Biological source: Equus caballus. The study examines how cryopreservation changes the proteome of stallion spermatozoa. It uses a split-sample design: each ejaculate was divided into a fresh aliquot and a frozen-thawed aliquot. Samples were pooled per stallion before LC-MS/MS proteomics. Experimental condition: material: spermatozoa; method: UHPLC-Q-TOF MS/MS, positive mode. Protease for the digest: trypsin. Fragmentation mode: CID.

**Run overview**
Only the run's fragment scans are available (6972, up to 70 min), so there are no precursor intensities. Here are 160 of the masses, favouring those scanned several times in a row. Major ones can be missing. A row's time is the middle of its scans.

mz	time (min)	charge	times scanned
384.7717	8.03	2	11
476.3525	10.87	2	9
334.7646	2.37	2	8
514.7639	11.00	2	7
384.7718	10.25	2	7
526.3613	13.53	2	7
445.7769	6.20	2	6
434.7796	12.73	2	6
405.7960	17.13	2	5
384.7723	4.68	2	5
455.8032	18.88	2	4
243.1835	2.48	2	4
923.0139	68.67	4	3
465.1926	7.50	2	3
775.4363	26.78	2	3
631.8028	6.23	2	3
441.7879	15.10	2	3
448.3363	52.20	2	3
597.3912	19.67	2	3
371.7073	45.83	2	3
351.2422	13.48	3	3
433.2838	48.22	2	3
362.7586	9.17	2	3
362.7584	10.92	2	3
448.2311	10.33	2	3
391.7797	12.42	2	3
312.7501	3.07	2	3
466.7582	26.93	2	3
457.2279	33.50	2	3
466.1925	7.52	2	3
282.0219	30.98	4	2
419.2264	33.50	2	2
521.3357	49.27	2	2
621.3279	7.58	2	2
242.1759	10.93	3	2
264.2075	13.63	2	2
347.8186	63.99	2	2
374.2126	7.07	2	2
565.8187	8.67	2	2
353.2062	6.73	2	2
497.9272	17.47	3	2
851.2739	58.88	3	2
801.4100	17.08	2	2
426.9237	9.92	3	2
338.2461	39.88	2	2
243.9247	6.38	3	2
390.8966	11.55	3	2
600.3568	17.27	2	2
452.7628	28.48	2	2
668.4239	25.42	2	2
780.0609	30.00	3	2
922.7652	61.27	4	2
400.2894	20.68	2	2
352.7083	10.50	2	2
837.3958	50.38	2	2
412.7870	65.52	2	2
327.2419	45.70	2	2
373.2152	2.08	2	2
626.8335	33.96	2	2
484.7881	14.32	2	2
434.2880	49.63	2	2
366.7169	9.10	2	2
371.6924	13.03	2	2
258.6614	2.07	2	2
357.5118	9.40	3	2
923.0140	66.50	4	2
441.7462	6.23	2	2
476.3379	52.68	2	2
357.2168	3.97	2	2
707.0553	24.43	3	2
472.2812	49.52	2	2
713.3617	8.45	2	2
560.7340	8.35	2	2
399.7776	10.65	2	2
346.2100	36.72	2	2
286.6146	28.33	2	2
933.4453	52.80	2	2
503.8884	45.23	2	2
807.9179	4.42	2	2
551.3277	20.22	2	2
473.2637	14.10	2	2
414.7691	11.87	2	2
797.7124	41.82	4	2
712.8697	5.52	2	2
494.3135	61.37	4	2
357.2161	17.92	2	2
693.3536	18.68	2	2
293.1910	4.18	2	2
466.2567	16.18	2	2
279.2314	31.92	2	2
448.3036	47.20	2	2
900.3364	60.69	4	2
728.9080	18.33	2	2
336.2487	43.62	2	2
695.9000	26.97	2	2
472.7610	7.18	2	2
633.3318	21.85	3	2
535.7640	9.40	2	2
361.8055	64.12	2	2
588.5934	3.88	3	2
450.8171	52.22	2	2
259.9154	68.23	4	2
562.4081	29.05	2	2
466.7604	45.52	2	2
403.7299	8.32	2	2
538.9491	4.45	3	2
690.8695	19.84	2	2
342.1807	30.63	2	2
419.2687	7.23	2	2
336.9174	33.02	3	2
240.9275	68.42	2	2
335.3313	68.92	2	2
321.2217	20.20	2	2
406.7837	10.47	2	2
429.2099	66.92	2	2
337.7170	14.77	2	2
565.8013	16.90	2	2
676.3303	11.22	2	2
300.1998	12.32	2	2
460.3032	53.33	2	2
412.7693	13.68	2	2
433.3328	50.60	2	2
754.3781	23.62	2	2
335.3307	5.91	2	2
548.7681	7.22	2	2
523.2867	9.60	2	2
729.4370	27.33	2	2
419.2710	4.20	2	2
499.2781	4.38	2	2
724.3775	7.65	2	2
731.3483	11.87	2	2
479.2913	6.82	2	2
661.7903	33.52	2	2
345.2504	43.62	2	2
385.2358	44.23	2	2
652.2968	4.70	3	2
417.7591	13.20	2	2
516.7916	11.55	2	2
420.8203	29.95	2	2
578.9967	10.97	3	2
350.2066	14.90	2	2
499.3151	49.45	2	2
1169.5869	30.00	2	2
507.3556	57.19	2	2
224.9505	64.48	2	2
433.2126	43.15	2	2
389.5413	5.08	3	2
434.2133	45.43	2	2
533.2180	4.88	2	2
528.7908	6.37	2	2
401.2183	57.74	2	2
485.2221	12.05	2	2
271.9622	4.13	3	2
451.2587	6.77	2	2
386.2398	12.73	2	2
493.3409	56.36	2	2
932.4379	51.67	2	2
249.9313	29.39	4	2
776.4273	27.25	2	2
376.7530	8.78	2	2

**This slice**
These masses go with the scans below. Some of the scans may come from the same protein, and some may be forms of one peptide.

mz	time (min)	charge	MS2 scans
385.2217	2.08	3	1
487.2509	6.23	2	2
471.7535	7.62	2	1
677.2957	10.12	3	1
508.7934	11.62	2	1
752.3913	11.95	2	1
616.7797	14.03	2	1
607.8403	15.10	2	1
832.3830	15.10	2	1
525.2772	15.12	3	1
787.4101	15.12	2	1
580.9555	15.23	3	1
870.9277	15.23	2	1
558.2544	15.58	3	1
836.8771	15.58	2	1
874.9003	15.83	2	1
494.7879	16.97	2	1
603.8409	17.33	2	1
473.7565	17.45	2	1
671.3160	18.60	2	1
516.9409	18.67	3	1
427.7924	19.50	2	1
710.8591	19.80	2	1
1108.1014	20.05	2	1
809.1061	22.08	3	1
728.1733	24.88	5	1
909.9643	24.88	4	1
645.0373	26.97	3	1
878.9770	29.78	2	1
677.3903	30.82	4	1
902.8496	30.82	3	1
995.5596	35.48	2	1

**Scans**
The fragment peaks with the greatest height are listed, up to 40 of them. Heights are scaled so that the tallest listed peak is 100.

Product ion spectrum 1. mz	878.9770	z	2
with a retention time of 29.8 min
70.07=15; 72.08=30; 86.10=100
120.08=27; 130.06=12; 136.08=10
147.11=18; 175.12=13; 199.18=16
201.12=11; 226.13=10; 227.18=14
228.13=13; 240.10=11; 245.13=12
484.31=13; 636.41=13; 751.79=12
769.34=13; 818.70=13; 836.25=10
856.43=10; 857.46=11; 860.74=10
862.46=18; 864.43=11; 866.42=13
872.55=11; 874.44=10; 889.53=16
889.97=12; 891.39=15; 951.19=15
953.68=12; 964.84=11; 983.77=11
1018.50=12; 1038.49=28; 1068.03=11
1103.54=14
Ranking: {"LGSLIGLLVEEGQDWK": "fairly confident, 90%"}
Peak annotations: 72.08 immonium V | 86.10 immonium L/I | 147.11 y1 | 484.31 b5 | 636.41 b7-H2O | 891.39 y7 | 1103.54 y9

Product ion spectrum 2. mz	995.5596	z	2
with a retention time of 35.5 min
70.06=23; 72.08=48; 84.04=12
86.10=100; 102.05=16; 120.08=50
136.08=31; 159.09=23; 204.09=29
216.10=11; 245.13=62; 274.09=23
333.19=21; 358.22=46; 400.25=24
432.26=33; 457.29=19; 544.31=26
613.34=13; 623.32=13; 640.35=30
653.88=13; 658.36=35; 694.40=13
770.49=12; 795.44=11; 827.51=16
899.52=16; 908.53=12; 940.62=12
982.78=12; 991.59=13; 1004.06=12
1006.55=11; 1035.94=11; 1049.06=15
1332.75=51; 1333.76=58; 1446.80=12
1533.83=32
Ranking: {"MLIVSNPVDILTYVVWK": "confident, 99%"}
Peak annotations: 70.06 immonium P | 72.08 immonium V | 86.10 immonium L/I | 136.08 immonium Y | 159.09 immonium W | 245.13 b2 | 333.19 y2 | 358.22 b3 | 432.26 y3 | 457.29 b4 | 544.31 b5 | 640.35 b6-H2O | 658.36 b6 | 694.40 y5 | 795.44 y6 | 908.53 y7 | 1332.75 y11 | 1333.76 y11 isotope | 1446.80 y12 | 1533.83 y13

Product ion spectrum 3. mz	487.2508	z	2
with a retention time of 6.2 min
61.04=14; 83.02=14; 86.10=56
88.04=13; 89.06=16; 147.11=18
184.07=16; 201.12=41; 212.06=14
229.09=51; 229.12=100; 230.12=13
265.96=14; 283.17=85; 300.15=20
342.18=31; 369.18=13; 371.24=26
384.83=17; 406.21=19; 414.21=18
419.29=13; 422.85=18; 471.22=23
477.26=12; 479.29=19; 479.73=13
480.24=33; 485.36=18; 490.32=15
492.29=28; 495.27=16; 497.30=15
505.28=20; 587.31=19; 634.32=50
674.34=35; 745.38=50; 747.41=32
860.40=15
Ranking: {"LDASTDPVR": "confident, 99%"}
Peak annotations: 86.10 immonium L/I | 88.04 immonium D | 201.12 a2 | 229.12 b2 | 300.15 b3 | 369.18 b4-H2O | 371.24 y3 | 587.31 y5 | 674.34 y6 | 745.38 y7 | 860.40 y8

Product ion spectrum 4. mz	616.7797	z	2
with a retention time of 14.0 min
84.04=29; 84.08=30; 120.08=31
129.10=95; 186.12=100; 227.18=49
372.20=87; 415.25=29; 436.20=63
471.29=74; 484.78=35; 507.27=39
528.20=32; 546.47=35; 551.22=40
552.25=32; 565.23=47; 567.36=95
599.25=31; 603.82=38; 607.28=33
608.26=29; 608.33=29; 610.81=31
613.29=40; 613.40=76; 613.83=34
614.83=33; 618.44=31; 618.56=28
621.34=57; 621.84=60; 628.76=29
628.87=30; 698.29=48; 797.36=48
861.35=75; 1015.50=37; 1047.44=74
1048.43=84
Ranking: {"GKWYFDC[Carbamidomethyl]TR": "confident, 99%"}
Peak annotations: 120.08 immonium F | 186.12 b2 | 372.20 b3 | 436.20 y3 | 551.22 y4 | 608.26 prec-NH3++ | 698.29 y5 | 797.36 b6 | 861.35 y6 | 1047.44 y7 | 1048.43 y7 isotope

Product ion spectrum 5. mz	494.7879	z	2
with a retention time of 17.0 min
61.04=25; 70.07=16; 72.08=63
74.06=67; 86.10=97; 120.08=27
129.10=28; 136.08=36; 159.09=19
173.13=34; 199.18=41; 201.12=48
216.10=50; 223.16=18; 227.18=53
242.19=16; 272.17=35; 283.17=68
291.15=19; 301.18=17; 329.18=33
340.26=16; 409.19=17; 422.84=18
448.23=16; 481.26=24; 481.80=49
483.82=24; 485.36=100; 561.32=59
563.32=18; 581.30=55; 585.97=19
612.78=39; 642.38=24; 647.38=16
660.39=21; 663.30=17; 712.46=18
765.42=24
Ranking: {"TNLVIAMAR": "confident, 98%"}
Peak annotations: 72.08 immonium V | 74.06 a1 | 86.10 immonium L/I | 216.10 b2 | 301.18 a3 | 329.18 b3 | 448.23 y4 | 561.32 y5 | 660.39 y6

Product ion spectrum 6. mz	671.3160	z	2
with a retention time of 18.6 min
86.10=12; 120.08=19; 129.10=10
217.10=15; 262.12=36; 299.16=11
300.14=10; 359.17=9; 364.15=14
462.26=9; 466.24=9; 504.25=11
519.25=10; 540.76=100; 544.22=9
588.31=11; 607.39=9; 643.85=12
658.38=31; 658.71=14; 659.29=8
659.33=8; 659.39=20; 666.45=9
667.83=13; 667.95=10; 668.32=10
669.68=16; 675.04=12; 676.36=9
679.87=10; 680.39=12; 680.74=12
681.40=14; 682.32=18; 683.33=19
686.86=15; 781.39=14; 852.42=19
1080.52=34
Ranking: {"FNPMAVYENTR": "confident, 99%"}
Peak annotations: 120.08 immonium F | 262.12 b2 | 300.14 internal-PMA | 359.17 b3 | 519.25 y4 | 540.76 y9++ | 544.22 b5-NH3 | 682.32 y5 | 781.39 y6 | 852.42 y7 | 1080.52 y9

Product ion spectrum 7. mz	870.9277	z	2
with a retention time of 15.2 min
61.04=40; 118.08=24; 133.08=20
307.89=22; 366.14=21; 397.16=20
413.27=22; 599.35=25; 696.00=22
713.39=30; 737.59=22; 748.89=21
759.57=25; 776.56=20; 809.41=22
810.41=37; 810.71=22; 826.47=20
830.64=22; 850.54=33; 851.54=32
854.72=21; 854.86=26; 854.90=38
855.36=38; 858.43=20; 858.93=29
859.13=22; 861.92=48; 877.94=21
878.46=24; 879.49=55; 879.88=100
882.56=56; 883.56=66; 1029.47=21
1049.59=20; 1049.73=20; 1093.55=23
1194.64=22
Ranking: {"C[Carbamidomethyl]HVSC[Carbamidomethyl]SALLNPNLQK": "fairly confident, 90%"}
Peak annotations: 397.16 b3 | 599.35 y5 | 713.39 y6 | 826.47 y7 | 861.92 prec-H2O++

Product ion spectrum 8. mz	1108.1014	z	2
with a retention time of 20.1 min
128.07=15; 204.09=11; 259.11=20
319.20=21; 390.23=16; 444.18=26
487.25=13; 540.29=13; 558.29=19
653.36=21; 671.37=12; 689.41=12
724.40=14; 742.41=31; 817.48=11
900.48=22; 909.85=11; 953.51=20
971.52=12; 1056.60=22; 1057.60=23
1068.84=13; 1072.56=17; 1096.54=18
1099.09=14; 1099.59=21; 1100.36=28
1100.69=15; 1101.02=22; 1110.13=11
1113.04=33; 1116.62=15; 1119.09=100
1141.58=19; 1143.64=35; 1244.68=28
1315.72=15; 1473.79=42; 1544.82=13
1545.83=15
Ranking: {"GAATSVAIAGTATSPAAGAVSLAATK": "fairly confident, 90%"}
Peak annotations: 319.20 y3 | 390.23 y4 | 487.25 b6 | 558.29 b7 | 653.36 b8-H2O | 671.37 b8 | 689.41 y7 | 724.40 b9-H2O | 742.41 b9 | 817.48 y9 | 900.48 b11 | 953.51 b12-H2O | 971.52 b12 | 1056.60 y12 | 1057.60 y12 isotope | 1072.56 b13 | 1099.09 prec-H2O++ | 1099.59 prec-NH3++ | 1141.58 b14-H2O | 1143.64 y13 | 1244.68 y14 | 1315.72 y15 | 1473.79 y17 | 1544.82 y18 | 1545.83 y18 isotope

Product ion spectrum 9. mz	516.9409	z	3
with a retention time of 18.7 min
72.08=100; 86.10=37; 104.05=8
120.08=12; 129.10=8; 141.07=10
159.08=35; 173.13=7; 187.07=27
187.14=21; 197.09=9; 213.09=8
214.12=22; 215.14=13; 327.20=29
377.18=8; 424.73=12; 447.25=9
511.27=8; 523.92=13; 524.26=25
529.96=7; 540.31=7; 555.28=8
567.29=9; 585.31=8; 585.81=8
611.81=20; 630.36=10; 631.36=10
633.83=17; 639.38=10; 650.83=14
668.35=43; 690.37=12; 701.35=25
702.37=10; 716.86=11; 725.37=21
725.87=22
Ranking: {"VNLNSEEEALFRK": "fairly confident, 90%"}
Peak annotations: 72.08 immonium V | 86.10 immonium L/I | 120.08 immonium F | 129.10 y1-H2O | 197.09 b2-NH3 | 214.12 b2 | 327.20 b3 | 511.27 y8++ | 611.81 y10++ | 668.35 y11++ | 716.86 y12-NH3++ | 725.37 y12++ | 725.87 y12++ isotope

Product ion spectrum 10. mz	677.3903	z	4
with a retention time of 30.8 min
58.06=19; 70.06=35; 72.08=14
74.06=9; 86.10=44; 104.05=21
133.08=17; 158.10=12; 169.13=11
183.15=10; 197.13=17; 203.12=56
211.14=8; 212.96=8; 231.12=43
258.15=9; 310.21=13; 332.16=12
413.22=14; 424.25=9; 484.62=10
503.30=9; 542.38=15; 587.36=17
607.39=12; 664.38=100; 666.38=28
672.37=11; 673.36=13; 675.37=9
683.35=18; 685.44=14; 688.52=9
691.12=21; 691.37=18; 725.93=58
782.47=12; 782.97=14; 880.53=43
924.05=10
Ranking: {"MVTVGIASTSPVLPLPDVMLLARPTK": "fairly confident, 90%"}
Peak annotations: 70.06 immonium P | 72.08 immonium V | 74.06 y1++ | 86.10 immonium L/I | 104.05 immonium M | 169.13 internal-PV-CO | 183.15 internal-LP-CO | 197.13 internal-PV | 203.12 a2 | 211.14 internal-LP | 231.12 b2 | 258.15 internal-TVG | 310.21 internal-PVL | 332.16 b3 | 413.22 b4-H2O | 587.36 y16+++ | 672.37 b7 | 685.44 y6 | 725.93 y13++ | 782.47 y14++ | 782.97 y14++ isotope | 880.53 y16++ | 924.05 y17++

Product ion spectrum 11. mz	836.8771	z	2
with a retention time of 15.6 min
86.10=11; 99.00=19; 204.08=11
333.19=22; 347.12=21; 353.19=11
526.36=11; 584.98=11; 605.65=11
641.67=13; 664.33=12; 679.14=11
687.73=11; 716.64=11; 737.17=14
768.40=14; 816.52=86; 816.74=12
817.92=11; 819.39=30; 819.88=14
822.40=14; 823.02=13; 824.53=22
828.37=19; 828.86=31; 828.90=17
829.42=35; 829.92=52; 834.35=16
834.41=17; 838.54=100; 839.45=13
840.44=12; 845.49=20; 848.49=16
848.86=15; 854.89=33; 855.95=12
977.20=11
Ranking: {"WC[Carbamidomethyl]SLNEDYSGKWK": "fairly confident, 90%"}
Peak annotations: 86.10 immonium L/I | 333.19 y2 | 347.12 b2 | 768.40 y6 | 828.37 prec-NH3++

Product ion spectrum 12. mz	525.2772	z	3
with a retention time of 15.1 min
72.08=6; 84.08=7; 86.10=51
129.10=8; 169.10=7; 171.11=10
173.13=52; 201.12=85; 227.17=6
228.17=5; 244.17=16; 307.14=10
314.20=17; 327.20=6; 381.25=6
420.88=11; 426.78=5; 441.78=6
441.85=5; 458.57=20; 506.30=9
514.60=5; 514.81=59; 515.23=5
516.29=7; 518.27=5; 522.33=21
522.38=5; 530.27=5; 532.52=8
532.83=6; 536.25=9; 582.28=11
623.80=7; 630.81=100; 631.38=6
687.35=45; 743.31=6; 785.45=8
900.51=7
Ranking: {"SIIPAIVHHSPDC[Carbamidomethyl]K": "fairly confident, 90%"}
Peak annotations: 72.08 immonium V | 84.08 immonium K-NH3 | 86.10 immonium L/I | 129.10 y1-H2O | 169.10 internal-PA | 173.13 a2 | 201.12 b2 | 307.14 y2 | 314.20 b3 | 381.25 internal-PAIV | 420.88 y11+++ | 458.57 y12+++ | 582.28 y10++ | 630.81 y11++ | 687.35 y12++ | 743.31 y6

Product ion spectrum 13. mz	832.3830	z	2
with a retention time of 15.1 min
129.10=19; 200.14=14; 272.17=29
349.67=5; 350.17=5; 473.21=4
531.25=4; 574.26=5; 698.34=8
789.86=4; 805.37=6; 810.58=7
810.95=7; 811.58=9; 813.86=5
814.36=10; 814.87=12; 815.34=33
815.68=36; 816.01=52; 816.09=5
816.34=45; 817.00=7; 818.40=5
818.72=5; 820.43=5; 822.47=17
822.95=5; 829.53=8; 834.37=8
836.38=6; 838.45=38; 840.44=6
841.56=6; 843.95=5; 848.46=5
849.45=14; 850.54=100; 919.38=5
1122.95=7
Ranking: {"AGESSLGGEMTISGDPR": "tentative, 60%"}
Peak annotations: 272.17 y2 | 531.25 y5 | 919.38 b10

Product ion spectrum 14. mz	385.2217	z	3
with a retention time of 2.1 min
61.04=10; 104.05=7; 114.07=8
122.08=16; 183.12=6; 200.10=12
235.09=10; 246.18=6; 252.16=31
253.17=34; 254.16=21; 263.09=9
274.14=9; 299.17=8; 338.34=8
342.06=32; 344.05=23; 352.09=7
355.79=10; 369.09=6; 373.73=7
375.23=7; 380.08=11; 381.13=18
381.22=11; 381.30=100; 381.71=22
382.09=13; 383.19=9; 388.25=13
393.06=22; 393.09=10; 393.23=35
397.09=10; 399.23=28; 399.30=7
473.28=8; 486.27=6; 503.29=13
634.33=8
Ranking: {"RVHPVSTMVK": "tentative, 60%"}
Peak annotations: 104.05 immonium M | 246.18 y2 | 274.14 y5-H2O++ | 381.22 y7++ | 393.23 b3

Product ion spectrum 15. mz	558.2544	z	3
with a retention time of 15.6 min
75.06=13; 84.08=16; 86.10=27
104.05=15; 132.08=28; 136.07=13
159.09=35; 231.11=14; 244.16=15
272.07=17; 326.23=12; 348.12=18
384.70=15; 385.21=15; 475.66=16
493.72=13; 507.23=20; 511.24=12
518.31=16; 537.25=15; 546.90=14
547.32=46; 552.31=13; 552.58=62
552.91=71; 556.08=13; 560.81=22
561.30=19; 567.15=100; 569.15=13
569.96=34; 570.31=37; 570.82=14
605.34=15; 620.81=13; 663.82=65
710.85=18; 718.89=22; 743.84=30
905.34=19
Ranking: {"WC[Carbamidomethyl]SLNEDYSGKWK": "fairly confident, 90%"}
Peak annotations: 84.08 immonium K-NH3 | 86.10 immonium L/I | 136.07 immonium Y | 159.09 immonium W | 384.70 y6++ | 518.31 y4 | 552.58 prec-NH3+++ | 552.91 prec-NH3+++ isotope | 605.34 y5 | 663.82 y11++ | 743.84 y12++ | 905.34 b7

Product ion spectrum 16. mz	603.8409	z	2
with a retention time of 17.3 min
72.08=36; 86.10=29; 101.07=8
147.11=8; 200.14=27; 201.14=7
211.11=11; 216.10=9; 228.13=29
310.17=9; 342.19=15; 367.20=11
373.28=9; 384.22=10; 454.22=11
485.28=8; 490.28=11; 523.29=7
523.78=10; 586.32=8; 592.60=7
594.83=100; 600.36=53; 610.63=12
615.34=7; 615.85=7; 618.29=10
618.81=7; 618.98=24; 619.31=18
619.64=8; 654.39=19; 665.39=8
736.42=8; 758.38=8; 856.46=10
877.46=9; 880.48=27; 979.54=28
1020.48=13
Ranking: {"QVVGSAYEIIK": "confident, 99%"}
Peak annotations: 72.08 immonium V | 86.10 immonium L/I | 101.07 a1 | 147.11 y1 | 200.14 a2 | 201.14 a2 isotope | 211.11 b2-NH3 | 216.10 internal-GSA | 228.13 b2 | 310.17 b3-NH3 | 367.20 b4-NH3 | 373.28 y3 | 384.22 b4 | 454.22 b5-NH3 | 490.28 y9++ | 594.83 prec-H2O++ | 665.39 y5 | 736.42 y6 | 880.48 y8 | 979.54 y9

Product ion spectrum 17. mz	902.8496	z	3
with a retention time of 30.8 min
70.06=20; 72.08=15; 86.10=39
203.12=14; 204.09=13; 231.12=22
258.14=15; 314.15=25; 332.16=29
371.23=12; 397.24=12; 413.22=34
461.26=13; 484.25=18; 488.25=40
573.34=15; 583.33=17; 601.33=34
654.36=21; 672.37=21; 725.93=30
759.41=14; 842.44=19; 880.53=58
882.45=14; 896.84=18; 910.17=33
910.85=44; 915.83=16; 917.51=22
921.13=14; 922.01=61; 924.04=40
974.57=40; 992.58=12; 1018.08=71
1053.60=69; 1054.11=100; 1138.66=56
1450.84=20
Same neutral mass as scan 10, in a different charge state and at about the same time. Recurring here: that scan's b2, b3, b7, y13++, y16++ and y17++.
Ranking: {"MVTVGIASTSPVLPLPDVMLLARPTK": "fairly confident, 90%"}
Peak annotations: 70.06 immonium P | 72.08 immonium V | 86.10 immonium L/I | 203.12 a2 | 231.12 b2 | 314.15 b3-H2O | 332.16 b3 | 371.23 internal-TVGI | 413.22 b4-H2O | 488.25 b5 | 573.34 a6 | 583.33 b6-H2O | 601.33 b6 | 654.36 b7-H2O | 672.37 b7 | 725.93 y13++ | 759.41 b8 | 842.44 b9-H2O | 880.53 y16++ | 896.84 prec-H2O+++ | 924.04 y17++ | 974.57 y18++ | 1018.08 y19++ | 1053.60 y20++ | 1054.11 y20++ isotope | 1138.66 y22++ | 1450.84 y13

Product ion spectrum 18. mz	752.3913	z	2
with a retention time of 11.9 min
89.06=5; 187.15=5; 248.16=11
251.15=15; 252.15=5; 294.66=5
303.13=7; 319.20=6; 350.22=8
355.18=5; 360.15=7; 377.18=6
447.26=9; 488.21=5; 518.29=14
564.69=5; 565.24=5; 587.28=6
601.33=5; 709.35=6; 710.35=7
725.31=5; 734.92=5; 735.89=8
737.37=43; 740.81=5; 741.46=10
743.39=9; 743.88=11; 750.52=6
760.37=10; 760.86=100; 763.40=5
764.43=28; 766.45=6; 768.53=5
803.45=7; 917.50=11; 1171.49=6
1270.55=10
Ranking: {"SGGTGQVNTALAGAATK": "confident, 99%"}
Peak annotations: 248.16 y2 | 303.13 b4 | 319.20 y3 | 360.15 b5 | 447.26 y5 | 488.21 b6 | 518.29 y6 | 587.28 b7 | 601.33 y13++ | 743.39 prec-H2O++ | 743.88 prec-NH3++ | 803.45 y9 | 917.50 y10

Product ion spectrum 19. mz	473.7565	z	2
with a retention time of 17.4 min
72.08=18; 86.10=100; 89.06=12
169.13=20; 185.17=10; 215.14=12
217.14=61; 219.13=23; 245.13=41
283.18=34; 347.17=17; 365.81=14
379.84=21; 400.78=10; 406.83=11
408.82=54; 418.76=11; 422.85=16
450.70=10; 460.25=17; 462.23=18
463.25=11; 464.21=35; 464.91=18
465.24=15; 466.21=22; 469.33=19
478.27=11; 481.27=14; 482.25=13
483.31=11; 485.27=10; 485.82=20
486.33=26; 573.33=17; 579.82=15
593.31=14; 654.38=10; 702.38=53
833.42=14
Ranking: {"IMELLGDR": "confident, 99%"}
Peak annotations: 86.10 immonium L/I | 217.14 a2 | 245.13 b2 | 347.17 y3 | 460.25 y4 | 465.24 prec-NH3++ | 573.33 y5 | 702.38 y6 | 833.42 y7

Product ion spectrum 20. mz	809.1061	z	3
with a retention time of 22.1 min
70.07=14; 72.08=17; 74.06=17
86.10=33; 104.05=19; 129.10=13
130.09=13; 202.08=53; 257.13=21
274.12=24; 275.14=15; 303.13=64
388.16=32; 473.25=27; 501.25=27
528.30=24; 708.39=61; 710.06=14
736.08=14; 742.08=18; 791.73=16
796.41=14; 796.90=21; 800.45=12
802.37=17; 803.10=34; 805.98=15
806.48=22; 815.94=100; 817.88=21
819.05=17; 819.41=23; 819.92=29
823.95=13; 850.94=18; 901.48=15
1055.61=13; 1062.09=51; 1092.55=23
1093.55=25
Ranking: {"SNTPILVDGKDVMPEVNKVLEK": "tentative, 60%"}
Peak annotations: 70.07 immonium P | 72.08 immonium V | 74.06 y1++ | 86.10 immonium L/I | 104.05 immonium M | 129.10 y1-H2O | 130.09 y1-NH3 | 202.08 b2 | 275.14 a3 | 303.13 b3 | 528.30 y9++ | 708.39 b7-NH3 | 742.08 y20+++ | 803.10 prec-H2O+++ | 850.94 y15++ | 1055.61 y9 | 1062.09 y19++

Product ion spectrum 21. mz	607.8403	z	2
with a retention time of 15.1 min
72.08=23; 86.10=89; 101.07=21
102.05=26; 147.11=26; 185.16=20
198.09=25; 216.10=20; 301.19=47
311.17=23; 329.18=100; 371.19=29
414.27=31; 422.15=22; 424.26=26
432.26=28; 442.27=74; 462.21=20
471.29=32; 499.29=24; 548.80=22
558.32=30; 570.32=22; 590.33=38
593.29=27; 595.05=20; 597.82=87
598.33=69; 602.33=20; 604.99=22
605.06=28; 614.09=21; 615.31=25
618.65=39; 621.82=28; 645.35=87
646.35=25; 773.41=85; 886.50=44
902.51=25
Ranking: {"ASGLLQSSPNLK": "confident, 99%"}
Peak annotations: 86.10 immonium L/I | 101.07 immonium Q | 147.11 y1 | 198.09 b3-H2O | 216.10 b3 | 301.19 a4 | 311.17 b4-H2O | 329.18 b4 | 414.27 a5 | 424.26 b5-H2O | 442.27 b5 | 471.29 y4 | 558.32 y5 | 570.32 b6 | 645.35 y6 | 773.41 y7 | 886.50 y8

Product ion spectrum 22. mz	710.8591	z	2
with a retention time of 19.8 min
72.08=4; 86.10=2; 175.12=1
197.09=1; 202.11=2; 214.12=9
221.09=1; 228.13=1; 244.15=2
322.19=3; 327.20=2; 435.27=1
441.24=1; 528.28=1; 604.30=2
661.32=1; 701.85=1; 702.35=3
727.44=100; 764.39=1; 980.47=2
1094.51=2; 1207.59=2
Relative to scan 9, this peptide measures about 128.10 Da lighter. The peaks in common include scan 9's b2 and b3. Moved by the same mass, divided by the ion's charge: that scan's y11++ to 604.30 (y10++ here), y12++ to 661.32 (y11++ here).
Ranking: {"VNLNSEEEALFR": "confident, 99%"}
Peak annotations: 72.08 immonium V | 86.10 immonium L/I | 175.12 y1 | 197.09 b2-NH3 | 214.12 b2 | 322.19 y2 | 327.20 b3 | 435.27 y3 | 441.24 b4 | 528.28 b5 | 604.30 y10++ | 661.32 y11++ | 701.85 prec-H2O++ | 702.35 prec-NH3++ | 764.39 y6 | 980.47 y8 | 1094.51 y9 | 1207.59 y10

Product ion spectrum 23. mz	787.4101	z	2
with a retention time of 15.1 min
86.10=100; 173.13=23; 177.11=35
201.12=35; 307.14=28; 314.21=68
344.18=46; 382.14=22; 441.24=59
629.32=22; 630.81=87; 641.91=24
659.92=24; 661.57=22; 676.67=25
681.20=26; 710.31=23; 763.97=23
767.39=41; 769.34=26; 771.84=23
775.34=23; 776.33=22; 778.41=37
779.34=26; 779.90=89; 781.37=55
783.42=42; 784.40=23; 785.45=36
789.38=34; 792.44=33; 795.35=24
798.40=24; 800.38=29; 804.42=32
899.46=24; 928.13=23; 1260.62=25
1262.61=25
Same neutral mass as scan 12, in a different charge state and at about the same time. The peaks in common include that scan's b2, b3, y2 and y11++.
Ranking: {"SIIPAIVHHSPDC[Carbamidomethyl]K": "tentative, 60%"}
Peak annotations: 86.10 immonium L/I | 173.13 a2 | 201.12 b2 | 307.14 y2 | 314.21 b3 | 630.81 y11++ | 778.41 prec-H2O++ | 1260.62 y11

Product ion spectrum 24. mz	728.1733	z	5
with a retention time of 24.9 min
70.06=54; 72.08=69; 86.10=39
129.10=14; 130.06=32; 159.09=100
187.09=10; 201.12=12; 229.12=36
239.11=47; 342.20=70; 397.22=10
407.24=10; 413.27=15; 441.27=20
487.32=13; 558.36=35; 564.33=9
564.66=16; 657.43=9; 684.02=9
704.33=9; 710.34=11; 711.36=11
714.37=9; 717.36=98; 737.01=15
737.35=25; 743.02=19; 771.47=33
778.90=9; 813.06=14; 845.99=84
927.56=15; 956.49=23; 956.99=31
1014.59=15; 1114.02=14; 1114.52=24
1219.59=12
Ranking: {"LGVHPTSC[Carbamidomethyl]HGWIIGEHGDSSVPLWSGVNVAGVALK": "fairly confident, 90%"}
Peak annotations: 70.06 immonium P | 72.08 immonium V | 86.10 immonium L/I | 129.10 y1-H2O | 159.09 immonium W | 397.22 internal-PLW | 407.24 b4 | 413.27 y4-NH3 | 487.32 y5 | 558.36 y6 | 657.43 y7 | 743.02 b21+++ | 771.47 y8 | 813.06 b23+++ | 927.56 y10 | 1014.59 y11 | 1114.02 b21++ | 1114.52 b21++ isotope

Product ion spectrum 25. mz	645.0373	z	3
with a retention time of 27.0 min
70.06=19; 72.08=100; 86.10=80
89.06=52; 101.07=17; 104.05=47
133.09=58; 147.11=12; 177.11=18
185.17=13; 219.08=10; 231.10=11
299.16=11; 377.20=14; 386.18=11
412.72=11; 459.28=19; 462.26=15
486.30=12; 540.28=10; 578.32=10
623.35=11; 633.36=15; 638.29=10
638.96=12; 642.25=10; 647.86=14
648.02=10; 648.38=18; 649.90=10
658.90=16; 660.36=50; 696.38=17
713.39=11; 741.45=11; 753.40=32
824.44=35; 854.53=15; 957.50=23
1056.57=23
Ranking: {"THFPGVGAAQLLDLPLGVK": "tentative, 60%"}
Peak annotations: 70.06 immonium P | 72.08 immonium V | 86.10 immonium L/I | 101.07 immonium Q | 147.11 y1 | 386.18 b3 | 540.28 b11++ | 741.45 y7 | 854.53 y8

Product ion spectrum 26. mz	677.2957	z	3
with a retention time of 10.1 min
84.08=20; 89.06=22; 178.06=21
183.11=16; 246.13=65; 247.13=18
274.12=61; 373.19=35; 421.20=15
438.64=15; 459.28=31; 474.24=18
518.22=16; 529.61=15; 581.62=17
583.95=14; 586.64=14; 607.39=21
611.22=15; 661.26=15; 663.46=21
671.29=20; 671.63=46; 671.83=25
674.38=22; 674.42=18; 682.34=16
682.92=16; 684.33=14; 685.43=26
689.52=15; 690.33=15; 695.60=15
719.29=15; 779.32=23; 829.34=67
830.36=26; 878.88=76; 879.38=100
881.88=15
Ranking: {"C[Carbamidomethyl]LVTTEHHGEGDQDEFR": "fairly confident, 90%"}
Peak annotations: 246.13 a2 | 274.12 b2 | 373.19 b3 | 421.20 b7++ | 474.24 b4 | 671.29 prec-H2O+++ | 671.63 prec-NH3+++ | 719.29 y12-H2O++ | 829.34 y14++ | 878.88 y15++ | 879.38 y15++ isotope

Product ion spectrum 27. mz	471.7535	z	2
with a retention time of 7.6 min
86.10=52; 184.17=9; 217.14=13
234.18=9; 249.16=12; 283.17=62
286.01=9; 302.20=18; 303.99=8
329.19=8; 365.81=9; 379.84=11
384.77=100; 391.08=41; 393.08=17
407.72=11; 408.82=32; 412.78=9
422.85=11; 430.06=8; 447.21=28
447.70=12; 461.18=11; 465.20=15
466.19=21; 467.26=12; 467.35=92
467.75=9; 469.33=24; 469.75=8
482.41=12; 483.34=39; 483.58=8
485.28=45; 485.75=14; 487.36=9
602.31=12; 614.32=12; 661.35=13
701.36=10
Ranking: {"AGLSGEVGPR": "fairly confident, 85%"}
Peak annotations: 86.10 immonium L/I | 329.19 y3 | 407.72 y8++ | 614.32 b7 | 701.36 y7

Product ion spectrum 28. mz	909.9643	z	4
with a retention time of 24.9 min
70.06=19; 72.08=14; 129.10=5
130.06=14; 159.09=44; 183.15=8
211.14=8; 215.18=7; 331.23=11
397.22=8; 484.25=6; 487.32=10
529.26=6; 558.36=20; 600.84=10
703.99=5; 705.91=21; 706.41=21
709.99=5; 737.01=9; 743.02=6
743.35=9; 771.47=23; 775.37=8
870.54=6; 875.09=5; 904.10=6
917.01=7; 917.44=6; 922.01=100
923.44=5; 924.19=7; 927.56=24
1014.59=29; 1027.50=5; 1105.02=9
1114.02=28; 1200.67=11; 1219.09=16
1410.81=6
Same neutral mass as scan 24, in a different charge state and at about the same time. Shared peaks include scan 24's b21++, b21+++, y5, y6, y8, y10 and y11.
Ranking: {"LGVHPTSC[Carbamidomethyl]HGWIIGEHGDSSVPLWSGVNVAGVALK": "fairly confident, 90%"}
Peak annotations: 70.06 immonium P | 72.08 immonium V | 129.10 y1-H2O | 159.09 immonium W | 183.15 internal-PL-CO | 211.14 internal-PL | 331.23 y3 | 397.22 internal-PLW | 484.25 internal-PLWS | 487.32 y5 | 558.36 y6 | 600.84 y12++ | 705.91 y14++ | 706.41 y14++ isotope | 709.99 b20+++ | 743.02 b21+++ | 743.35 b21+++ isotope | 771.47 y8 | 775.37 b22+++ | 870.54 y9 | 875.09 b24+++ | 904.10 b25+++ | 927.56 y10 | 1014.59 y11 | 1105.02 b21-H2O++ | 1114.02 b21++ | 1200.67 y12 | 1219.09 b23++ | 1410.81 y14

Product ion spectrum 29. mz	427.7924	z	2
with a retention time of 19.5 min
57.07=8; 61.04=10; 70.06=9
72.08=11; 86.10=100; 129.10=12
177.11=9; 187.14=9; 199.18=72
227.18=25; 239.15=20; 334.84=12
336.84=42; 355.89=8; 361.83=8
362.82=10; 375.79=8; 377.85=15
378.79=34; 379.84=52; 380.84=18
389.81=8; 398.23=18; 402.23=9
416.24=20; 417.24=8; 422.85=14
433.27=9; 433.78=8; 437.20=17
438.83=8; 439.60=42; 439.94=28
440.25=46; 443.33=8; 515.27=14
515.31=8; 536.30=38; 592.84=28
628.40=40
Ranking: {"LLLLTGPK": "tentative, 40%"}
Peak annotations: 70.06 immonium P | 86.10 immonium L/I | 129.10 y1-H2O | 199.18 a2 | 227.18 b2 | 402.23 y4 | 515.31 y5 | 628.40 y6

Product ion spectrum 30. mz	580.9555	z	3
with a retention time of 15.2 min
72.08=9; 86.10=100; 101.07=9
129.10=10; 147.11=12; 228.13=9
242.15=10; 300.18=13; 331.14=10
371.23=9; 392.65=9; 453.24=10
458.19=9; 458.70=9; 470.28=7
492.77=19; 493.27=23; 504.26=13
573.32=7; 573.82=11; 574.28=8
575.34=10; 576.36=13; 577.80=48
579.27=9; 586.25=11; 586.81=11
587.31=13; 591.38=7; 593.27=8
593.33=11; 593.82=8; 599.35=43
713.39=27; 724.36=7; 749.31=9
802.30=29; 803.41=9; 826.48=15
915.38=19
The same neutral mass as scan 7, at another charge and at about the same time. Shared peaks include scan 7's y5, y6 and y7.
Ranking: {"C[Carbamidomethyl]HVSC[Carbamidomethyl]SALLNPNLQK": "fairly confident, 90%"}
Peak annotations: 72.08 immonium V | 86.10 immonium L/I | 101.07 immonium Q | 129.10 y1-H2O | 147.11 y1 | 228.13 internal-LN | 242.15 internal-LQ | 300.18 y5++ | 371.23 y3-NH3 | 392.65 b7-H2O++ | 453.24 internal-PNLQ | 458.19 b8++ | 458.70 b8++ isotope | 470.28 y8++ | 599.35 y5 | 713.39 y6 | 802.30 b7 | 826.48 y7 | 915.38 b8

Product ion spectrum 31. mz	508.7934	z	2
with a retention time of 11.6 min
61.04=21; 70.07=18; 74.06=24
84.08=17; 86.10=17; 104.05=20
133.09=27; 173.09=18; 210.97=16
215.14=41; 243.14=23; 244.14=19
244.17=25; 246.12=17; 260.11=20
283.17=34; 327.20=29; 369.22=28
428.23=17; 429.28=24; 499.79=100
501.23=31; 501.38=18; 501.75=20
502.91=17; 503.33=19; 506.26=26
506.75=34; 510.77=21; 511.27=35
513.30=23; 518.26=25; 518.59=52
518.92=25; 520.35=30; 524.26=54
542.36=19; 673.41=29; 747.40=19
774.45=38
Ranking: {"ELTMLGKPK": "confident, 99%"}
Peak annotations: 70.07 immonium P | 74.06 immonium T | 84.08 immonium K-NH3 | 86.10 immonium L/I | 104.05 immonium M | 215.14 a2 | 243.14 b2 | 244.17 y2 | 429.28 y4 | 499.79 prec-H2O++ | 542.36 y5 | 673.41 y6 | 774.45 y7

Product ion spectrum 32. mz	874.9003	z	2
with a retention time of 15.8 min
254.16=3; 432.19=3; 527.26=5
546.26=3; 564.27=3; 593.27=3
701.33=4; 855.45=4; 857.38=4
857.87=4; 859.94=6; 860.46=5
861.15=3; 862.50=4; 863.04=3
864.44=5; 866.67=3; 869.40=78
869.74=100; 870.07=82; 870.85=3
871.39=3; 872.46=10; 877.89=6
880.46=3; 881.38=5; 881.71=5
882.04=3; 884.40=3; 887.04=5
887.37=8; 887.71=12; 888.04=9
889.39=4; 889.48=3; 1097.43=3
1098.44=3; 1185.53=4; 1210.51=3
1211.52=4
Ranking: {"VDVYSPGDSQPQDWR": "tentative, 60%"}
Peak annotations: 546.26 b5-H2O | 564.27 b5 | 593.27 y10++ | 701.33 y5 | 1185.53 y10

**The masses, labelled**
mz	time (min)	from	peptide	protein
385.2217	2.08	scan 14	RVHPVSTMVK (uncertain)	LDHC, if the peptide is right
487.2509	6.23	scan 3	LDASTDPVR	AKAP3
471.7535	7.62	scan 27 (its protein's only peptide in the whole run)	AGLSGEVGPR	ACTRT2 (rests on one peptide)
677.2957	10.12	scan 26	C[Carbamidomethyl]LVTTEHHGEGDQDEFR	GARIN3
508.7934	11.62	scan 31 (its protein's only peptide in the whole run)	ELTMLGKPK	TFAM (rests on one peptide)
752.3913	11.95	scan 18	SGGTGQVNTALAGAATK	GARIN3
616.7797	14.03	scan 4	GKWYFDC[Carbamidomethyl]TR	Fibronectin type-II domain-containing protein (A0A3Q2I719)
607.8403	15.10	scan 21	ASGLLQSSPNLK	AKAP3
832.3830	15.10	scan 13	AGESSLGGEMTISGDPR (uncertain)	AKAP3, if the peptide is right
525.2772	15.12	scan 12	SIIPAIVHHSPDC[Carbamidomethyl]K	LDHC
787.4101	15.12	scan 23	SIIPAIVHHSPDC[Carbamidomethyl]K (uncertain)	LDHC, if the peptide is right
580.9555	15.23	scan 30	C[Carbamidomethyl]HVSC[Carbamidomethyl]SALLNPNLQK	LYZL4
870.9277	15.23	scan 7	C[Carbamidomethyl]HVSC[Carbamidomethyl]SALLNPNLQK	LYZL4
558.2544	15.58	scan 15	WC[Carbamidomethyl]SLNEDYSGKWK	Fibronectin type-II domain-containing protein (A0A3Q2I719)
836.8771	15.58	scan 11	WC[Carbamidomethyl]SLNEDYSGKWK	Fibronectin type-II domain-containing protein (A0A3Q2I719)
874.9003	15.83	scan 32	VDVYSPGDSQPQDWR (uncertain)	AKAP3, if the peptide is right
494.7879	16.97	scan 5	TNLVIAMAR	AKAP3
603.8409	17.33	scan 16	QVVGSAYEIIK	LDHC
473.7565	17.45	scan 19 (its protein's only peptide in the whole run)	IMELLGDR	MAOA (rests on one peptide)
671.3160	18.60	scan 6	FNPMAVYENTR	LYZL4
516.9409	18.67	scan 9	VNLNSEEEALFRK	LDHC
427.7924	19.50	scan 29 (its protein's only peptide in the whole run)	LLLLTGPK (only a guess)	ZAN, if the peptide is right (rests on one peptide)
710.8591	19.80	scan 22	VNLNSEEEALFR	LDHC
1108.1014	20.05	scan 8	GAATSVAIAGTATSPAAGAVSLAATK	GARIN3
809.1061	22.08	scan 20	SNTPILVDGKDVMPEVNKVLEK (uncertain)	GPI, if the peptide is right
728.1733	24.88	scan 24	LGVHPTSC[Carbamidomethyl]HGWIIGEHGDSSVPLWSGVNVAGVALK	LDHC
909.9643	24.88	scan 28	LGVHPTSC[Carbamidomethyl]HGWIIGEHGDSSVPLWSGVNVAGVALK	LDHC
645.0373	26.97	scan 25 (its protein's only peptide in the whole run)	THFPGVGAAQLLDLPLGVK (uncertain)	FSIP2, if the peptide is right (rests on one peptide)
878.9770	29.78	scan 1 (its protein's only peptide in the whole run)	LGSLIGLLVEEGQDWK	PDHX (rests on one peptide)
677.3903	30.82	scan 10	MVTVGIASTSPVLPLPDVMLLARPTK	GARIN3
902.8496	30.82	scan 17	MVTVGIASTSPVLPLPDVMLLARPTK	GARIN3
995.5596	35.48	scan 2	MLIVSNPVDILTYVVWK	LDHC

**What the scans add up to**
- Scans 2, 9, 12, 16, 22, 24 and 28: 6 peptides of L-lactate dehydrogenase (LDHC, A0A5F5PIH4). These scans cover residues 119-149, 178-212, 233-243 and 306-318 of its 332 residues. Scans 14 and 23 may belong here too.
- Scans 3, 5 and 21: 3 peptides of A-kinase anchoring protein 3 (AKAP3, A0A3Q2HIA1). These scans cover residues 39-47, 140-148 and 210-221 of its 861 residues. Scans 13 and 32 may belong here too.
- Scans 4, 11 and 15: 2 peptides of Fibronectin type-II domain-containing protein (A0A3Q2I719). These scans cover residues 61-69 and 76-88 of its 139 residues.
- Scans 6, 7 and 30: 2 peptides of Lysozyme A (LYZL4, F6ZMI7). These scans cover residues 57-67 and 91-105 of its 145 residues.
- Scans 8, 10, 17, 18 and 26: 4 peptides of Golgi associated RAB2B interactor family member 3 (GARIN3, A0A9L0SY79). These scans cover residues 123-148, 255-271 and 314-356 of its 641 residues.